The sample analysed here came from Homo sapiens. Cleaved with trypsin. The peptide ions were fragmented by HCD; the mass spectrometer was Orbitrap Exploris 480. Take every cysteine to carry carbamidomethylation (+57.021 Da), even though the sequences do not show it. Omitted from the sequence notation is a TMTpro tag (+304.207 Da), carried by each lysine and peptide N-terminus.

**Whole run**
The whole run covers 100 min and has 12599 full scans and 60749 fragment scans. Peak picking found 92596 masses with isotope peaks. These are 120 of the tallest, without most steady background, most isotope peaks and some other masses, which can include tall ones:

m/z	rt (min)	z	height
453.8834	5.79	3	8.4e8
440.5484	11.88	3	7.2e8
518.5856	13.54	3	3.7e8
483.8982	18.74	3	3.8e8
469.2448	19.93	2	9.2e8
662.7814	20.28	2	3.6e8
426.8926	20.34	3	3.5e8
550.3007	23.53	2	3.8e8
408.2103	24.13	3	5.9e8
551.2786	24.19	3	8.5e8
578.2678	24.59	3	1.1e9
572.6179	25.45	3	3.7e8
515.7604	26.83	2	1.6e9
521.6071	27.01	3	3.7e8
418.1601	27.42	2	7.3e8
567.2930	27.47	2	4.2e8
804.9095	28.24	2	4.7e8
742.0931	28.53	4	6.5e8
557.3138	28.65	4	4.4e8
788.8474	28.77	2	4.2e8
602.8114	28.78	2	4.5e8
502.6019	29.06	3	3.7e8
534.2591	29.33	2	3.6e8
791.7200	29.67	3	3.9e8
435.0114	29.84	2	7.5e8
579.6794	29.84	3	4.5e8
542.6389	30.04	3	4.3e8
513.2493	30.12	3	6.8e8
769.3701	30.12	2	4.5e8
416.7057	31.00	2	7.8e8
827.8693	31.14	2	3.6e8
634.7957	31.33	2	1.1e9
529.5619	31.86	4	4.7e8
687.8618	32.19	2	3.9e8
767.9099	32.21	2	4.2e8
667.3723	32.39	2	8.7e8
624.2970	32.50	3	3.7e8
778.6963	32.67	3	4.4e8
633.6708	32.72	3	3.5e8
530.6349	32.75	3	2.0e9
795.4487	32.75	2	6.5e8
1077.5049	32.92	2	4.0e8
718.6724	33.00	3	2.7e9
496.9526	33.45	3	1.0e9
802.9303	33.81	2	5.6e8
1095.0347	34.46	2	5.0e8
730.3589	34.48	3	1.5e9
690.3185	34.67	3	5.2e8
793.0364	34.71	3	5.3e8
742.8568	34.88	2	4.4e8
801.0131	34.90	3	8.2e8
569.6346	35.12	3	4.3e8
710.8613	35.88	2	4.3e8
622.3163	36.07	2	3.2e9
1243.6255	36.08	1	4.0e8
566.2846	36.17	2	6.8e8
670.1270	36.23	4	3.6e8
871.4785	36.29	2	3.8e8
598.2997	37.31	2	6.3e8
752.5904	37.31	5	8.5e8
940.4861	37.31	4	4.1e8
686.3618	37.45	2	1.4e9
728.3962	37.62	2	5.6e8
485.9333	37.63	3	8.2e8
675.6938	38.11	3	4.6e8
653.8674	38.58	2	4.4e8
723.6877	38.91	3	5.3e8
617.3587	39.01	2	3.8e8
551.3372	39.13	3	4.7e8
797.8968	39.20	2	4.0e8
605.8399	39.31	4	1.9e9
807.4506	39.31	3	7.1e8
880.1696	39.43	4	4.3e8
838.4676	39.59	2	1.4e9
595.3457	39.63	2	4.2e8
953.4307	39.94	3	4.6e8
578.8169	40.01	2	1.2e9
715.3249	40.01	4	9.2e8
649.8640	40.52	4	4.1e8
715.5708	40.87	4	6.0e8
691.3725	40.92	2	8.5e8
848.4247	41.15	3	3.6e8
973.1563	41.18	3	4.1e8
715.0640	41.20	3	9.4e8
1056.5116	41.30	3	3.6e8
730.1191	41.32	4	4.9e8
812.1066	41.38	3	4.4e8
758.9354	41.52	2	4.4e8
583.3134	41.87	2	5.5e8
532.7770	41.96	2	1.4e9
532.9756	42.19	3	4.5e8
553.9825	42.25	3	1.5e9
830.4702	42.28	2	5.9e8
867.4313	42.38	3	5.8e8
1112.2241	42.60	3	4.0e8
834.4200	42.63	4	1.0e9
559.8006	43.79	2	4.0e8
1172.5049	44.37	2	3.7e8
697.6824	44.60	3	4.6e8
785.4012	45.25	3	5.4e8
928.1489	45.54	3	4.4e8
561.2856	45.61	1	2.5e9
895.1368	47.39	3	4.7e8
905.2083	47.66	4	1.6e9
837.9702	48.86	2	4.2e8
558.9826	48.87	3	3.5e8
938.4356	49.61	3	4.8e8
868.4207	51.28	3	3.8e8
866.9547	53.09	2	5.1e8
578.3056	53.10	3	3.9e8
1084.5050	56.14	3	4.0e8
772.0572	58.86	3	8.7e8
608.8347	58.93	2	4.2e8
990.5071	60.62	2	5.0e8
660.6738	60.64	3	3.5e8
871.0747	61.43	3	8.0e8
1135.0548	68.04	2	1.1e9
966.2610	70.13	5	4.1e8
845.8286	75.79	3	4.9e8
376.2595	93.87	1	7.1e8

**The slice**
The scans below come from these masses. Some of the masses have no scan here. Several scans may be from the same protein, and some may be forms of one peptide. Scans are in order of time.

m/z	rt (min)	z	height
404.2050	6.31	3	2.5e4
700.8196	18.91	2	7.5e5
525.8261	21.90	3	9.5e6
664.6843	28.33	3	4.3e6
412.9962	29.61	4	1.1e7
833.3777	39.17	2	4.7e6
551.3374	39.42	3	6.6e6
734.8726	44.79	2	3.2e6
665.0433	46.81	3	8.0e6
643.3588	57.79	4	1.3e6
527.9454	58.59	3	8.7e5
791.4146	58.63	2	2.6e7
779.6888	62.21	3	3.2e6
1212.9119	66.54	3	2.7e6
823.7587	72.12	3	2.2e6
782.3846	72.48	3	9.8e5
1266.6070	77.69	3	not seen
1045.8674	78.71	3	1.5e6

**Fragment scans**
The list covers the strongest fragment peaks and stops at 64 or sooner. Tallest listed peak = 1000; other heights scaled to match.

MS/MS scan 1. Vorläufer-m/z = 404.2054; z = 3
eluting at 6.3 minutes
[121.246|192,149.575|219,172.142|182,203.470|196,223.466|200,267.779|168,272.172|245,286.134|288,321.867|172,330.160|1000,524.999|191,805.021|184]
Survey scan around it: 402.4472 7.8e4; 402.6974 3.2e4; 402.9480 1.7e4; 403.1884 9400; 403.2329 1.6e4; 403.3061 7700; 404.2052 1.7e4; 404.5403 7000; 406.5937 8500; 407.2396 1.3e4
Fragment annotation: no assignments
Sequences that fit: unidentified

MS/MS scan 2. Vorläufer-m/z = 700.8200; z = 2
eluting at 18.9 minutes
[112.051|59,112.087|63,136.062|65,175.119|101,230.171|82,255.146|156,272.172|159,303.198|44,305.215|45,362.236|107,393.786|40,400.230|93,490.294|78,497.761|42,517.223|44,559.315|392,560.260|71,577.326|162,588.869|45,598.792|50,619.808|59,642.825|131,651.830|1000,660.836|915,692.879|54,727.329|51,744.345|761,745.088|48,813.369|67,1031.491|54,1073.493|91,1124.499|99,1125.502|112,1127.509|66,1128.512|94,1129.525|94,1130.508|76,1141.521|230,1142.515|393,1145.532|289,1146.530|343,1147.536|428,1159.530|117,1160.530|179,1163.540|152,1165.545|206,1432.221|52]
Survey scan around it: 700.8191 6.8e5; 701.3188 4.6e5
Fragment annotation:
175.119: y1 +R
272.172: y2 +P
400.230: y3 +Q
560.260: y4 +C
744.345: y6 +PS
362.236: b1 +G
490.294: b2 +Q
255.146: y2-NH3
813.369: y7-H3PO4
559.315: b3-H3PO4
1031.491: b7-H3PO4
651.830: p-H3PO4++
112.087: imm R-NH3
305.215: tag ion
Sequences that fit:
  GQS(+79.97)PSCQPR - very high, 98%
From: FERM and PDZ domain-containing protein 3 (FRMPD3, Q5JV73)

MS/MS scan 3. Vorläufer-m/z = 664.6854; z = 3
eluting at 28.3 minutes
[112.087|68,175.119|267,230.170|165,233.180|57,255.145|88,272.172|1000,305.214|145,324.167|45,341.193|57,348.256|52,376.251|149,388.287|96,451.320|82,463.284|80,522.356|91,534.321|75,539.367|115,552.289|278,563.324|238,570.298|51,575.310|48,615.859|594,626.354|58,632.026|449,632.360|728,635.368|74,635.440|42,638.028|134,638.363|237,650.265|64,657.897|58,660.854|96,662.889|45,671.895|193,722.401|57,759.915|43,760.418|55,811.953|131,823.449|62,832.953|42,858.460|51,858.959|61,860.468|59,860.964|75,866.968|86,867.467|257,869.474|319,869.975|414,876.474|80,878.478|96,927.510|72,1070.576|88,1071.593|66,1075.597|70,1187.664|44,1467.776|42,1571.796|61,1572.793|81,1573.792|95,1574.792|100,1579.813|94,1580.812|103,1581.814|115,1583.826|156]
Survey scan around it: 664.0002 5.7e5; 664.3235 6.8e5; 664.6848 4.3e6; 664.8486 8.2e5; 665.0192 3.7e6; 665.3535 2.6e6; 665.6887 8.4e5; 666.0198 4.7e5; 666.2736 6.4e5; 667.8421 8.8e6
Fragment annotation:
175.119: y1 +R
272.172: y2 +P
650.265: y5 +PNS(+79.97)
376.251: b1 +A
463.284: b2 +S
534.321: b3 +A
635.368: b4 +T
722.401: b5 +S
823.449: b6 +T
671.895: b8++ +SK
255.145: y2-NH3
341.193: y3-H3PO4
552.289: y5-H3PO4
759.915: y12-H3PO4++
662.889: b8-H2O++
811.953: b11-H3PO4++
348.256: a1
632.026: p-H3PO4+++
112.087: imm R-NH3
305.214: tag ion
632.360: p-H3PO4+++ isotope
760.418: y12-H3PO4++ isotope
Sequences that fit:
  ASATSTSKPNS(+79.97)PR - very high, 99%
From: Ubiquitin carboxyl-terminal hydrolase 31 (USP31, Q70CQ4)

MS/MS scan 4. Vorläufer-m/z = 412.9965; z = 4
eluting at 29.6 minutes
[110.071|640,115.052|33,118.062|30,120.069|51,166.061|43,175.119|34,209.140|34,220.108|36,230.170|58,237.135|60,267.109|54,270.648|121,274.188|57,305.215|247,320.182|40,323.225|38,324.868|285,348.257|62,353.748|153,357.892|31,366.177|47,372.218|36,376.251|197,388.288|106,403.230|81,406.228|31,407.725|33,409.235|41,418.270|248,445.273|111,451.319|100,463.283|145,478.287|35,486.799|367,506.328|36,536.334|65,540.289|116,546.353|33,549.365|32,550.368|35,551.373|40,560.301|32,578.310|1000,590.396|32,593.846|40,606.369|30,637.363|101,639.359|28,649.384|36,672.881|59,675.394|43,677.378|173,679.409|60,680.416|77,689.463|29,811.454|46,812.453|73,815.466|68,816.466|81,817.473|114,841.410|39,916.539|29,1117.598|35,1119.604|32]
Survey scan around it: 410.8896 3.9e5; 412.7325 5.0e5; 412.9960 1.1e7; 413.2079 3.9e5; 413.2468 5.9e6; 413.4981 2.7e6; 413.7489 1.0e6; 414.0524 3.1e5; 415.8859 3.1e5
Fragment annotation:
451.319: y1 +K
353.748: y3++ +VR
418.270: y4++ +E
486.799: y5++ +H
324.868: y5+++
536.334: y6++ +V
357.892: y6+++
593.846: y7++ +D
637.363: y8++ +S
376.251: b1 +A
463.283: b2 +S
578.310: b3 +D
677.378: b4 +V
407.725: b5++ +H
590.396: y2-NH3
689.463: y3-NH3
478.287: y5-NH3++
445.273: b2-H2O
560.301: b3-H2O
348.257: a1
649.384: a4
209.140: internal-VH-CO
237.135: internal-VH
267.109: internal-HE
366.177: internal-VHE
110.071: imm H
305.215: tag ion
Sequences that fit:
  ASDVHEVRK - very high, 99%
From: Pyruvate kinase PKM (PKM, P14618)

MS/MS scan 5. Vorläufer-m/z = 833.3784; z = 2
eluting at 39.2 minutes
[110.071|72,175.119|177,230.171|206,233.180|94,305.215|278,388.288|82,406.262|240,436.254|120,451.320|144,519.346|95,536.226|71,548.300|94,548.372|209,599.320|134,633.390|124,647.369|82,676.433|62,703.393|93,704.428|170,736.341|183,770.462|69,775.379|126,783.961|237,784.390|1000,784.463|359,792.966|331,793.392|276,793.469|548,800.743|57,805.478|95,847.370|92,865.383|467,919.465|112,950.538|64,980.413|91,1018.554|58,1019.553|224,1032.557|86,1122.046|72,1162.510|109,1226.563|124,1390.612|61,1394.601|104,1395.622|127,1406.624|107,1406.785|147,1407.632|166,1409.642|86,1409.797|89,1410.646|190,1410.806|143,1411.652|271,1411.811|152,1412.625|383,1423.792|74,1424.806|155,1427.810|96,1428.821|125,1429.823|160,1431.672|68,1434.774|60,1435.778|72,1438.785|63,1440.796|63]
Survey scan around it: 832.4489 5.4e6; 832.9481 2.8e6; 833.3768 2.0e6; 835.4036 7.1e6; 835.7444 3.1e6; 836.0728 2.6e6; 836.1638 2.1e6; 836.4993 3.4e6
Fragment annotation:
175.119: y1 +R
536.226: y4 +CSN
736.341: y6 +SI
865.383: y7 +E
980.413: y8 +D
406.262: b1 +T
519.346: b2 +L
847.370: y7-H2O
1162.510: y10-H3PO4
703.393: b4-H3PO4
919.465: b6-H3PO4
1032.557: b7-H3PO4
784.390: p-H3PO4++
305.215: tag ion
Sequences that fit:
  TLS(+79.97)DESICSNR - very high, 99%
From: Signal-induced proliferation-associated 1-like protein 2 (SIPA1L2, Q9P2F8)

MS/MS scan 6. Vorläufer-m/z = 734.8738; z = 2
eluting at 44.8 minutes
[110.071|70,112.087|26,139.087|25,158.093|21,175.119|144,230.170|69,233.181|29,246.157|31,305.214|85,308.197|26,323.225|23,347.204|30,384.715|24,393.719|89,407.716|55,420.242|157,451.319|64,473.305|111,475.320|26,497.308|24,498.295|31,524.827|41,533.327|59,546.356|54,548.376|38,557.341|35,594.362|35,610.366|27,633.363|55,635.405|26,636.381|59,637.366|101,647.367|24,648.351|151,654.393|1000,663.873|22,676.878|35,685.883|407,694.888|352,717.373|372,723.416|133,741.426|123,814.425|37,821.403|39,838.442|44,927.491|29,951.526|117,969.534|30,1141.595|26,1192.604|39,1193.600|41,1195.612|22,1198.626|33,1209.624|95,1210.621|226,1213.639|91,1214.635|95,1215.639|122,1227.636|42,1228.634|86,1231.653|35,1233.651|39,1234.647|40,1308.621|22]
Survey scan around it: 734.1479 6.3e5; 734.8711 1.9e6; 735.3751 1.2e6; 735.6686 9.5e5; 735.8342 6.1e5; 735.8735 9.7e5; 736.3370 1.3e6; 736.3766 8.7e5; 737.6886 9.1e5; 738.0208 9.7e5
Fragment annotation:
175.119: y1 +R
246.157: y2 +A
347.204: y3 +T
557.341: y5 +PI
654.393: y6 +P
420.242: b1 +D
533.327: b2 +I
648.351: b3 +D
158.093: y1-NH3
636.381: y6-H2O
637.366: y6-NH3
723.416: y7-H3PO4
838.442: y8-H3PO4
951.526: y9-H3PO4
717.373: b4-H3PO4
814.425: b5-H3PO4
685.883: p-H3PO4++
308.197: internal-PPI
112.087: imm R-NH3
305.214: tag ion
Sequences that fit:
  DIDS(+79.97)PPITAR - very high, 99%
From: Pyruvate kinase PKM (PKM, P14618)

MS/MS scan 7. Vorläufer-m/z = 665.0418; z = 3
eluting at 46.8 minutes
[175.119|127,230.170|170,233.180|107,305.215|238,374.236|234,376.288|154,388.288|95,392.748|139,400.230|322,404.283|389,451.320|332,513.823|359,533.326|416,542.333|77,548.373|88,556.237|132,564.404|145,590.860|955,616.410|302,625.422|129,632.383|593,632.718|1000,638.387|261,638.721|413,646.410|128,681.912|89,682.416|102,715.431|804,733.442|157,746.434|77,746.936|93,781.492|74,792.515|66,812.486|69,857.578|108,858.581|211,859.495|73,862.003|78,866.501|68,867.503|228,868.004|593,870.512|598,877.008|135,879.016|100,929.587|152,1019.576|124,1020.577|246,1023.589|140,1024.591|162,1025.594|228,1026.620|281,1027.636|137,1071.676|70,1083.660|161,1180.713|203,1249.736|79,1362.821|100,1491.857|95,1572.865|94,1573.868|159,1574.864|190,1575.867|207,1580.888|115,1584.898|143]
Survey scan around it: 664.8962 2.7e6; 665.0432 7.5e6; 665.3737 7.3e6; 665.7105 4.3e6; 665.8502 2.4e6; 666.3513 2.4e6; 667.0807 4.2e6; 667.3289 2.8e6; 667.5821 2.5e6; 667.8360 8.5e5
Fragment annotation:
175.119: y1 +R
400.230: y4 +PAG
929.587: y6 +PK
513.823: y7++ +P
1083.660: y8 +G
542.333: y8++
1180.713: y9 +P
590.860: y9++
404.283: b1 +V
533.326: b2 +E
646.410: b3 +L
1249.736: y10-H3PO4
1362.821: y11-H3PO4
681.912: y11-H3PO4++
1491.857: y12-H3PO4
746.434: y12-H3PO4++
715.431: b4-H3PO4
812.486: b5-H3PO4
1575.867: b9-H2O
376.288: a1
632.383: p-H3PO4+++
781.492: internal-PGPPK
305.215: tag ion
632.718: p-H3PO4+++ isotope
682.416: y11-H3PO4++ isotope
746.936: y12-H3PO4++ isotope
Sequences that fit:
  VELS(+79.97)PGPPKPAGR - very high, 99%
From: Pseudouridylate synthase RPUSD2 (RPUSD2, Q8IZ73)

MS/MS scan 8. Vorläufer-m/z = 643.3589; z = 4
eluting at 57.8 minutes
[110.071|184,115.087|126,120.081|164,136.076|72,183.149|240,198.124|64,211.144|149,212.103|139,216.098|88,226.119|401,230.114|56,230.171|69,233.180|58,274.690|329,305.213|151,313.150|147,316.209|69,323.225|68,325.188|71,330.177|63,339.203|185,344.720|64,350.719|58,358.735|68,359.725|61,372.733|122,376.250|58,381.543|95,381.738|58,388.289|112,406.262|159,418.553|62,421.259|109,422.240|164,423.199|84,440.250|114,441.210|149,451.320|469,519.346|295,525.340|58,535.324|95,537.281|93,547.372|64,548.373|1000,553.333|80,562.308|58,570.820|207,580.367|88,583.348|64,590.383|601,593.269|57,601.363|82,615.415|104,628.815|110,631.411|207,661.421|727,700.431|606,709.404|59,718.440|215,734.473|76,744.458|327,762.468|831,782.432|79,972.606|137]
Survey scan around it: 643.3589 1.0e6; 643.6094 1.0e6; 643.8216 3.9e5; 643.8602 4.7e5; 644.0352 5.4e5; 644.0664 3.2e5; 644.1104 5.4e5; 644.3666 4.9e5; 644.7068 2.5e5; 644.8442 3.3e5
Fragment annotation:
451.320: y1 +K
548.373: y2 +P
274.690: y2++
628.815: y8++
406.262: b1 +T
519.346: b2 +I
590.383: b3 +A
661.421: b4 +A
762.468: b5 +T
972.606: b7 +PI
631.411: y3-H3PO4
316.209: y3-H3PO4++
718.440: y4-H3PO4
359.725: y4-H3PO4++
744.458: b5-H2O
734.473: a5
183.149: internal-PI-CO
198.124: internal-PQ-CO
211.144: internal-PI
212.103: internal-QT-H2O
216.098: internal-QS
226.119: internal-PQ
230.114: internal-QT
313.150: internal-PQS
339.203: internal-PIQ
440.250: internal-TPIQ
441.210: internal-PQSQ
553.333: internal-PIQTL
305.213: tag ion
Sequences that fit:
  TIAATPIQTLPQSQST(+79.97)PK - very high, 98%
From: POU domain, class 2, transcription factor 1 (POU2F1, P14859)

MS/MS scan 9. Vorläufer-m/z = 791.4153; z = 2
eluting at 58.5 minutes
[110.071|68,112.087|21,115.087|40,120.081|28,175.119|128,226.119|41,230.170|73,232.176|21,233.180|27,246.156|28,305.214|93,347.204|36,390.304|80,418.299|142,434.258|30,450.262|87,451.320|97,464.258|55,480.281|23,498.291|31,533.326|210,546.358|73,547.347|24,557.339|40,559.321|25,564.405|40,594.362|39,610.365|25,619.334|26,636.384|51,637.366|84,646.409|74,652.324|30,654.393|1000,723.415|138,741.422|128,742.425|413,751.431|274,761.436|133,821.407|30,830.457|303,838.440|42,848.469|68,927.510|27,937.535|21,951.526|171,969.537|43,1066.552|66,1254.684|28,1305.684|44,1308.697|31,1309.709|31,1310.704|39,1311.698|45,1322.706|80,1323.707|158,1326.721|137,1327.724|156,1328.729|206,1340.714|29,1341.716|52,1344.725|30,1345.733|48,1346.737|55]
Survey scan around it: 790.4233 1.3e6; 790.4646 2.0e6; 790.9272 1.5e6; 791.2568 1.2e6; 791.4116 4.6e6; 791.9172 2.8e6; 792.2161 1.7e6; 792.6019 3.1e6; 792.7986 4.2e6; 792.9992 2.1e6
Compared with scan 6, the neutral mass is about 113.08 Da heavier. Shared peaks include scan 6's y1, y2, y3, y5 and y6. Shifted by that mass: that scan's b1 to 533.326 (b2 here), b2 to 646.409 (b3 here), b3 to 761.436 (b4 here).
Fragment annotation:
175.119: y1 +R
246.156: y2 +A
347.204: y3 +T
557.339: y5 +PI
654.393: y6 +P
418.299: b1 +L
533.326: b2 +D
646.409: b3 +I
761.436: b4 +D
636.384: y6-H2O
637.366: y6-NH3
723.415: y7-H3PO4
838.440: y8-H3PO4
951.526: y9-H3PO4
1066.552: y10-H3PO4
830.457: b5-H3PO4
927.510: b6-H3PO4
390.304: a1
742.425: p-H3PO4++
480.281: internal-PPITA
112.087: imm R-NH3
305.214: tag ion
Sequences that fit:
  LDIDS(+79.97)PPITAR - very high, 99%
From: Pyruvate kinase PKM (PKM, P14618)

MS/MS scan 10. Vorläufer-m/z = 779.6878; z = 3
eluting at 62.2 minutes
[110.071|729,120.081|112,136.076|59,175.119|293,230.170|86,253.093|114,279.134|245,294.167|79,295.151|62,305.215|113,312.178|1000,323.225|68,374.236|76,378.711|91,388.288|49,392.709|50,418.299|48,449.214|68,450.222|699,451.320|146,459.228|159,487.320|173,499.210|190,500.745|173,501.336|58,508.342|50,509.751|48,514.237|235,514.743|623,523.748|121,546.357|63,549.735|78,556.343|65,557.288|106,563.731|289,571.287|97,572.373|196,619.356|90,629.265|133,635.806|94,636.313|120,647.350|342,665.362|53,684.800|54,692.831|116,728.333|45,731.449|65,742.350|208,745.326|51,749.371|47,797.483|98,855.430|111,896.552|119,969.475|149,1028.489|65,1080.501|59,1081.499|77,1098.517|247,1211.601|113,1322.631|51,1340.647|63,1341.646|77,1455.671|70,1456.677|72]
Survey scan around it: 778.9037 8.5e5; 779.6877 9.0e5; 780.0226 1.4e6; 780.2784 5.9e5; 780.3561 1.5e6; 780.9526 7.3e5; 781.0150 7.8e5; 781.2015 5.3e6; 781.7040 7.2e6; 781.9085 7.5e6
Fragment annotation:
175.119: y1 +R
312.178: y2 +H
514.237: y4 +SD
629.265: y5 +D
742.350: y6 +L
855.430: y7 +L
969.475: y8 +N
1098.517: y9 +E
1211.601: y10 +I
1340.647: y11 +E
1455.671: y12 +D
728.333: y12++
745.326: b3 +S(+79.97)LC
499.210: b5++ +HD
563.731: b6++ +E
684.800: b8++ +IE
294.167: y2-H2O
295.151: y2-NH3
1080.501: y9-H2O
1081.499: y9-NH3
1322.631: y11-H2O
487.320: b2-H3PO4
647.350: b3-H3PO4
392.709: b4-H3PO4++
450.222: b5-H3PO4++
1028.489: b6-H3PO4
514.743: b6-H3PO4++
571.287: b7-H3PO4++
635.806: b8-H3PO4++
692.831: b9-H3PO4++
749.371: b10-H3PO4++
253.093: internal-HD
110.071: imm H
305.215: tag ion
636.313: b8-H3PO4++ isotope
1341.646: y11 isotope
1456.677: y12 isotope
Sequences that fit:
  S(+79.97)LCHDEIENLLDSDHR - very high, 99%
From: M-phase inducer phosphatase 2 (CDC25B, P30305)

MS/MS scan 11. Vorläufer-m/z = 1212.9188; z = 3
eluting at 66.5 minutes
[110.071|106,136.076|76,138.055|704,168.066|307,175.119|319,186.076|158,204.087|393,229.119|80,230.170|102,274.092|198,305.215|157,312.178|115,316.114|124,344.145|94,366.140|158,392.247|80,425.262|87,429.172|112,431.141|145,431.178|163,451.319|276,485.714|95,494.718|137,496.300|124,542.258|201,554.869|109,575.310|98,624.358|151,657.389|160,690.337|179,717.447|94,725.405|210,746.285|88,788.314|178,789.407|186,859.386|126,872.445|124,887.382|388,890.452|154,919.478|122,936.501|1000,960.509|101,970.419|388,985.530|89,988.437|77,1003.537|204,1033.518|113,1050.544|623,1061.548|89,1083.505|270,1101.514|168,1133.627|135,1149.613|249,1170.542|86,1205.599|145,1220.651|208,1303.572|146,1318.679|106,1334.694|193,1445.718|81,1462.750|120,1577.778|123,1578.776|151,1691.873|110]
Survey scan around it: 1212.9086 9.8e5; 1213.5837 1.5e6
Fragment annotation:
175.119: y1 +R
312.178: y2 +H
425.262: y3 +L
496.300: y4 +A
624.358: y6 +GA
725.405: y7 +T
936.501: y9 +PN
1050.544: y10 +N
1149.613: y11 +V
575.310: y11++
1220.651: y12 +A
1334.694: y13 +N
1462.750: y14 +Q
1577.778: y15 +D
392.247: b1 +S
788.314: b4 +NS(+79.97)D
887.382: b5 +V
988.437: b6 +T
1101.514: b7 +I
1303.572: b9 +SD
919.478: y9-NH3
1033.518: y10-NH3
1445.718: y14-NH3
690.337: b4-H3PO4
890.452: b6-H3PO4
970.419: b6-H2O
1003.537: b7-H3PO4
1083.505: b7-H2O
1170.542: b8-H2O
1205.599: b9-H3PO4
1318.679: b10-H3PO4
859.386: a5
229.119: internal-DI
316.114: internal-DAE
344.145: internal-DID
429.172: internal-DQNA
431.141: internal-DAED
431.178: internal-SDID
110.071: imm H
305.215: tag ion
1578.776: y15 isotope
Sequences that fit:
  SNS(+79.97)DVTISDIDAEDVLDQNAVNPNTGAALHR with an M+1 precursor - high, 85%
  other - very low, 15%
From: Signal-induced proliferation-associated 1-like protein 2 (SIPA1L2, Q9P2F8)

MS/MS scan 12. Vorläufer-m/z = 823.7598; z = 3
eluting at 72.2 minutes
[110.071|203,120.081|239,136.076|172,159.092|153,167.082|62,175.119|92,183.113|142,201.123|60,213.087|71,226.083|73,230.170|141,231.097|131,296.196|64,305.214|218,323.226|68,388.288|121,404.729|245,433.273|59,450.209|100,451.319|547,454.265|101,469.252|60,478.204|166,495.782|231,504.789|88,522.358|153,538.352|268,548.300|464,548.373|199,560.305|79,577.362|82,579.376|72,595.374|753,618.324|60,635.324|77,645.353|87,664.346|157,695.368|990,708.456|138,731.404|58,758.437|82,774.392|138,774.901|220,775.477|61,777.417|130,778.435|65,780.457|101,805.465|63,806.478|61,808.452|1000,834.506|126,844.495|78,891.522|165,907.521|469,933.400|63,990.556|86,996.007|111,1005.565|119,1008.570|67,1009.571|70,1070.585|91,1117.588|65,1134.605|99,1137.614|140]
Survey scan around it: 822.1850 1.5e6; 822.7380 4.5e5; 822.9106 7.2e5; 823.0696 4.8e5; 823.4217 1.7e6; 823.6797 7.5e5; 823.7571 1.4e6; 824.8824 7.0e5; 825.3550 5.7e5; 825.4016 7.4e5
Fragment annotation:
451.319: y1 +K
538.352: y2 +S
595.374: y3 +G
708.456: y4 +L
433.273: b2 +GA
548.300: b3 +D
695.368: b4 +F
808.452: b5 +L
907.521: b6 +V
1008.570: b7 +T
1137.614: b8 +E
577.362: y3-H2O
834.506: y6-H3PO4
891.522: y7-H3PO4
1005.565: y8-H3PO4
1134.605: y9-H3PO4
990.556: b7-H2O
780.457: a5
183.113: internal-VT-H2O
201.123: internal-VT
213.087: internal-TE-H2O
231.097: internal-TE
120.081: imm F
305.214: tag ion
1009.571: b7 isotope
Sequences that fit:
  GADFLVTEVENGGS(+79.97)LGSK with an M+1 precursor - very high, 99%
From: Pyruvate kinase PKM (PKM, P14618)

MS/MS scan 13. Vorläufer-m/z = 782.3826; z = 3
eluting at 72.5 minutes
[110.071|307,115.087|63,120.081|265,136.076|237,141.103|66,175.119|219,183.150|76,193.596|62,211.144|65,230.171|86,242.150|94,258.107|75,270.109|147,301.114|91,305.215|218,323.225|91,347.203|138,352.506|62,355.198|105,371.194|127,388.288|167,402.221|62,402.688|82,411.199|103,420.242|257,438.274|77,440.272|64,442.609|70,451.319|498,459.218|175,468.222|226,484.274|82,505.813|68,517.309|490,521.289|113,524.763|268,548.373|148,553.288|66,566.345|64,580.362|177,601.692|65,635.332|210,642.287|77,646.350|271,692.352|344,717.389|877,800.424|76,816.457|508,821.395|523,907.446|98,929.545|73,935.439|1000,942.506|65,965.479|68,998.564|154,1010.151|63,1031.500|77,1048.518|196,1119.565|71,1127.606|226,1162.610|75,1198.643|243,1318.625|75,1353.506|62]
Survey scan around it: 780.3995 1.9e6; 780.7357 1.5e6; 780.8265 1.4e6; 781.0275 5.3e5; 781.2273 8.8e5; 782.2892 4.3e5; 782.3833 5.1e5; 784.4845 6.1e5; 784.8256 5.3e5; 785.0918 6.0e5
Fragment annotation:
175.119: y1 +R
347.203: y3 +AT
517.309: y5 +GL
646.350: y6 +E
717.389: y7 +A
816.457: y8 +V
929.545: y9 +L
420.242: b1 +D
521.289: b2 +T
635.332: b3 +N
692.352: b4 +G
821.395: b5 +E
935.439: b6 +N
1048.518: b7 +I
1119.565: b8 +A
998.564: y10-H3PO4
1127.606: y11-H3PO4
1198.643: y12-H3PO4
1031.500: b7-NH3
907.446: a6
242.150: internal-GLA
258.107: internal-AEG
301.114: internal-NGE
371.194: internal-AEGL
305.215: tag ion
Sequences that fit:
  DTNGENIAES(+79.97)LVAEGLATR with an M+1 precursor - very high, 99%
From: Staphylococcal nuclease domain-containing protein 1 (SND1, Q7KZF4)

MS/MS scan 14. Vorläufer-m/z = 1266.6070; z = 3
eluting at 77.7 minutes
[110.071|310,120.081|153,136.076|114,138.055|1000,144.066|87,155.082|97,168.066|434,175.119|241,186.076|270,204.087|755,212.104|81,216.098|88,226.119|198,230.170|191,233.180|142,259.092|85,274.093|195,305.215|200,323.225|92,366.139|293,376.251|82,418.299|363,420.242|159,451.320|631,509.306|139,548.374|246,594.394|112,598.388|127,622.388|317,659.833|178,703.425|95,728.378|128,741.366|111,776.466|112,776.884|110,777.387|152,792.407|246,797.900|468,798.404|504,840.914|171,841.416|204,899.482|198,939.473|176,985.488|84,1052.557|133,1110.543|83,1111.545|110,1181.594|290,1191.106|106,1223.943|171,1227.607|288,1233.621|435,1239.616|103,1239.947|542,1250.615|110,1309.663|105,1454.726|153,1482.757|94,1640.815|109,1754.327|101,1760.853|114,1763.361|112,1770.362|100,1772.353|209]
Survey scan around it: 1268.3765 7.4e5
Fragment annotation:
175.119: y1 +R
728.378: y7
985.488: y10 +GAE
797.900: y16++
841.416: y17++ +S
420.242: b1 +D
792.407: b5
939.473: b6 +F
1052.557: b7 +I
1181.594: b8 +E
659.833: b9++ +H
741.366: b10++ +Y
776.884: b11++ +A
840.914: b12++ +Q
212.104: internal-GGP
110.071: imm H
120.081: imm F
136.076: imm Y
305.215: tag ion
777.387: b11++ isotope
798.404: y16++ isotope
Sequences that fit:
  DSLGDFIEHYAQLGPS(+79.97)SPEQLAAGAEEGGGPRR with an M+2 precursor - low, 55%
  DSLGDFIEHYAQLGPSS(+79.97)PEQLAAGAEEGGGPRR with an M+2 precursor - very low, 35%
From: Transcriptional regulator protein Pur-beta (PURB, Q96QR8)

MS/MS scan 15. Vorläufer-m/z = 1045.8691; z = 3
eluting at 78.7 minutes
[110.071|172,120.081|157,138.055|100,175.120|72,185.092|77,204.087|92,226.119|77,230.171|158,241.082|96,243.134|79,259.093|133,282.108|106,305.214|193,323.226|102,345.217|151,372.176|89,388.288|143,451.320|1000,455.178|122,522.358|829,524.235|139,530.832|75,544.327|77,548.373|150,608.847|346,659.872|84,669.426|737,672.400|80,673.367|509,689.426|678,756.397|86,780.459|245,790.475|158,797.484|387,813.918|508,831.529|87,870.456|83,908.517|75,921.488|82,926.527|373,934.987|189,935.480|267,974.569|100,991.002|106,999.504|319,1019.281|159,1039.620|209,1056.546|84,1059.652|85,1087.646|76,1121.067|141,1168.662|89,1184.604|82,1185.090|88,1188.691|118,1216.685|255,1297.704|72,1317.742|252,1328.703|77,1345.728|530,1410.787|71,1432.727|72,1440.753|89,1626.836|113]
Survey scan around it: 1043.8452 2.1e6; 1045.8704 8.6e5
Fragment annotation:
451.320: y1 +K
522.358: y2 +A
669.426: y3 +F
797.484: y4 +Q
926.527: y5 +E
1039.620: y6 +L
1168.662: y7 +E
1297.704: y8 +E
1410.787: y9 +L
689.426: b3 +RID
345.217: b3++
790.475: b4 +T
974.569: b6 +PS
1087.646: b7 +L
544.327: b7++
1216.685: b8 +E
608.847: b8++
1345.728: b9 +E
673.367: b9++
780.459: y4-NH3
908.517: y5-H2O
672.400: b3-NH3
1328.703: b9-NH3
1626.836: b12-H3PO4
813.918: b12-H3PO4++
870.456: b13-H3PO4++
934.987: b14-H3PO4++
999.504: b15-H3PO4++
1184.604: b18-H3PO4++
1059.652: a7
1188.691: a8
1317.742: a9
185.092: internal-PS
241.082: internal-EE-H2O
243.134: internal-LE
259.093: internal-EE
372.176: internal-LEE
120.081: imm F
305.214: tag ion
Sequences that fit:
  RIDTPSLEEPS(+79.97)DLEELEQFAK with an M+1 precursor - very high, 99%
From: POU domain, class 2, transcription factor 1 (POU2F1, P14859)

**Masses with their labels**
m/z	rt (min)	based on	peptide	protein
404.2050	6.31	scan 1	unknown	-
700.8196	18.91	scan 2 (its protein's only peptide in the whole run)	GQS(+79.97)PSCQPR	FRMPD3 (rests on one peptide)
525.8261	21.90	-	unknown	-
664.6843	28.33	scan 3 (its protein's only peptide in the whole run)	ASATSTSKPNS(+79.97)PR	USP31 (rests on one peptide)
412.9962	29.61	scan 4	ASDVHEVRK	PKM
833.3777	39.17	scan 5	TLS(+79.97)DESICSNR	SIPA1L2
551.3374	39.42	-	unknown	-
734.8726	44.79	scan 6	DIDS(+79.97)PPITAR	PKM
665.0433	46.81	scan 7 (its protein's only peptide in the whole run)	VELS(+79.97)PGPPKPAGR	RPUSD2 (rests on one peptide)
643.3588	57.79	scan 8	TIAATPIQTLPQSQST(+79.97)PK	POU2F1
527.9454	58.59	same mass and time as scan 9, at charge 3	LDIDS(+79.97)PPITAR	PKM
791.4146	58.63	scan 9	LDIDS(+79.97)PPITAR	PKM
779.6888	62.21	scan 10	S(+79.97)LCHDEIENLLDSDHR	CDC25B
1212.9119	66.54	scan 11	SNS(+79.97)DVTISDIDAEDVLDQNAVNPNTGAALHR with an M+1 precursor	SIPA1L2
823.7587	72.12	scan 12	GADFLVTEVENGGS(+79.97)LGSK with an M+1 precursor	PKM
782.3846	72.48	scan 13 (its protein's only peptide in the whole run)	DTNGENIAES(+79.97)LVAEGLATR with an M+1 precursor	SND1 (rests on one peptide)
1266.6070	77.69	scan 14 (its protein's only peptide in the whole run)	DSLGDFIEHYAQLGPS(+79.97)SPEQLAAGAEEGGGPRR with an M+2 precursor (site uncertain)	PURB (rests on one peptide)
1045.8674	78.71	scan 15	RIDTPSLEEPS(+79.97)DLEELEQFAK with an M+1 precursor	POU2F1

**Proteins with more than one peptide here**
- Scans 4, 6, 9 and 12: 4 peptides of Pyruvate kinase PKM (PKM, P14618). These scans cover residues 33-43, 189-206 and 248-256 of its 531 residues.
- Scans 5 and 11: 2 peptides of Signal-induced proliferation-associated 1-like protein 2 (SIPA1L2, Q9P2F8). These scans cover residues 160-190 and 1486-1496 of its 1722 residues.
- Scans 8 and 15: 2 peptides of POU domain, class 2, transcription factor 1 (POU2F1, P14859). These scans cover residues 255-293 of its 743 residues.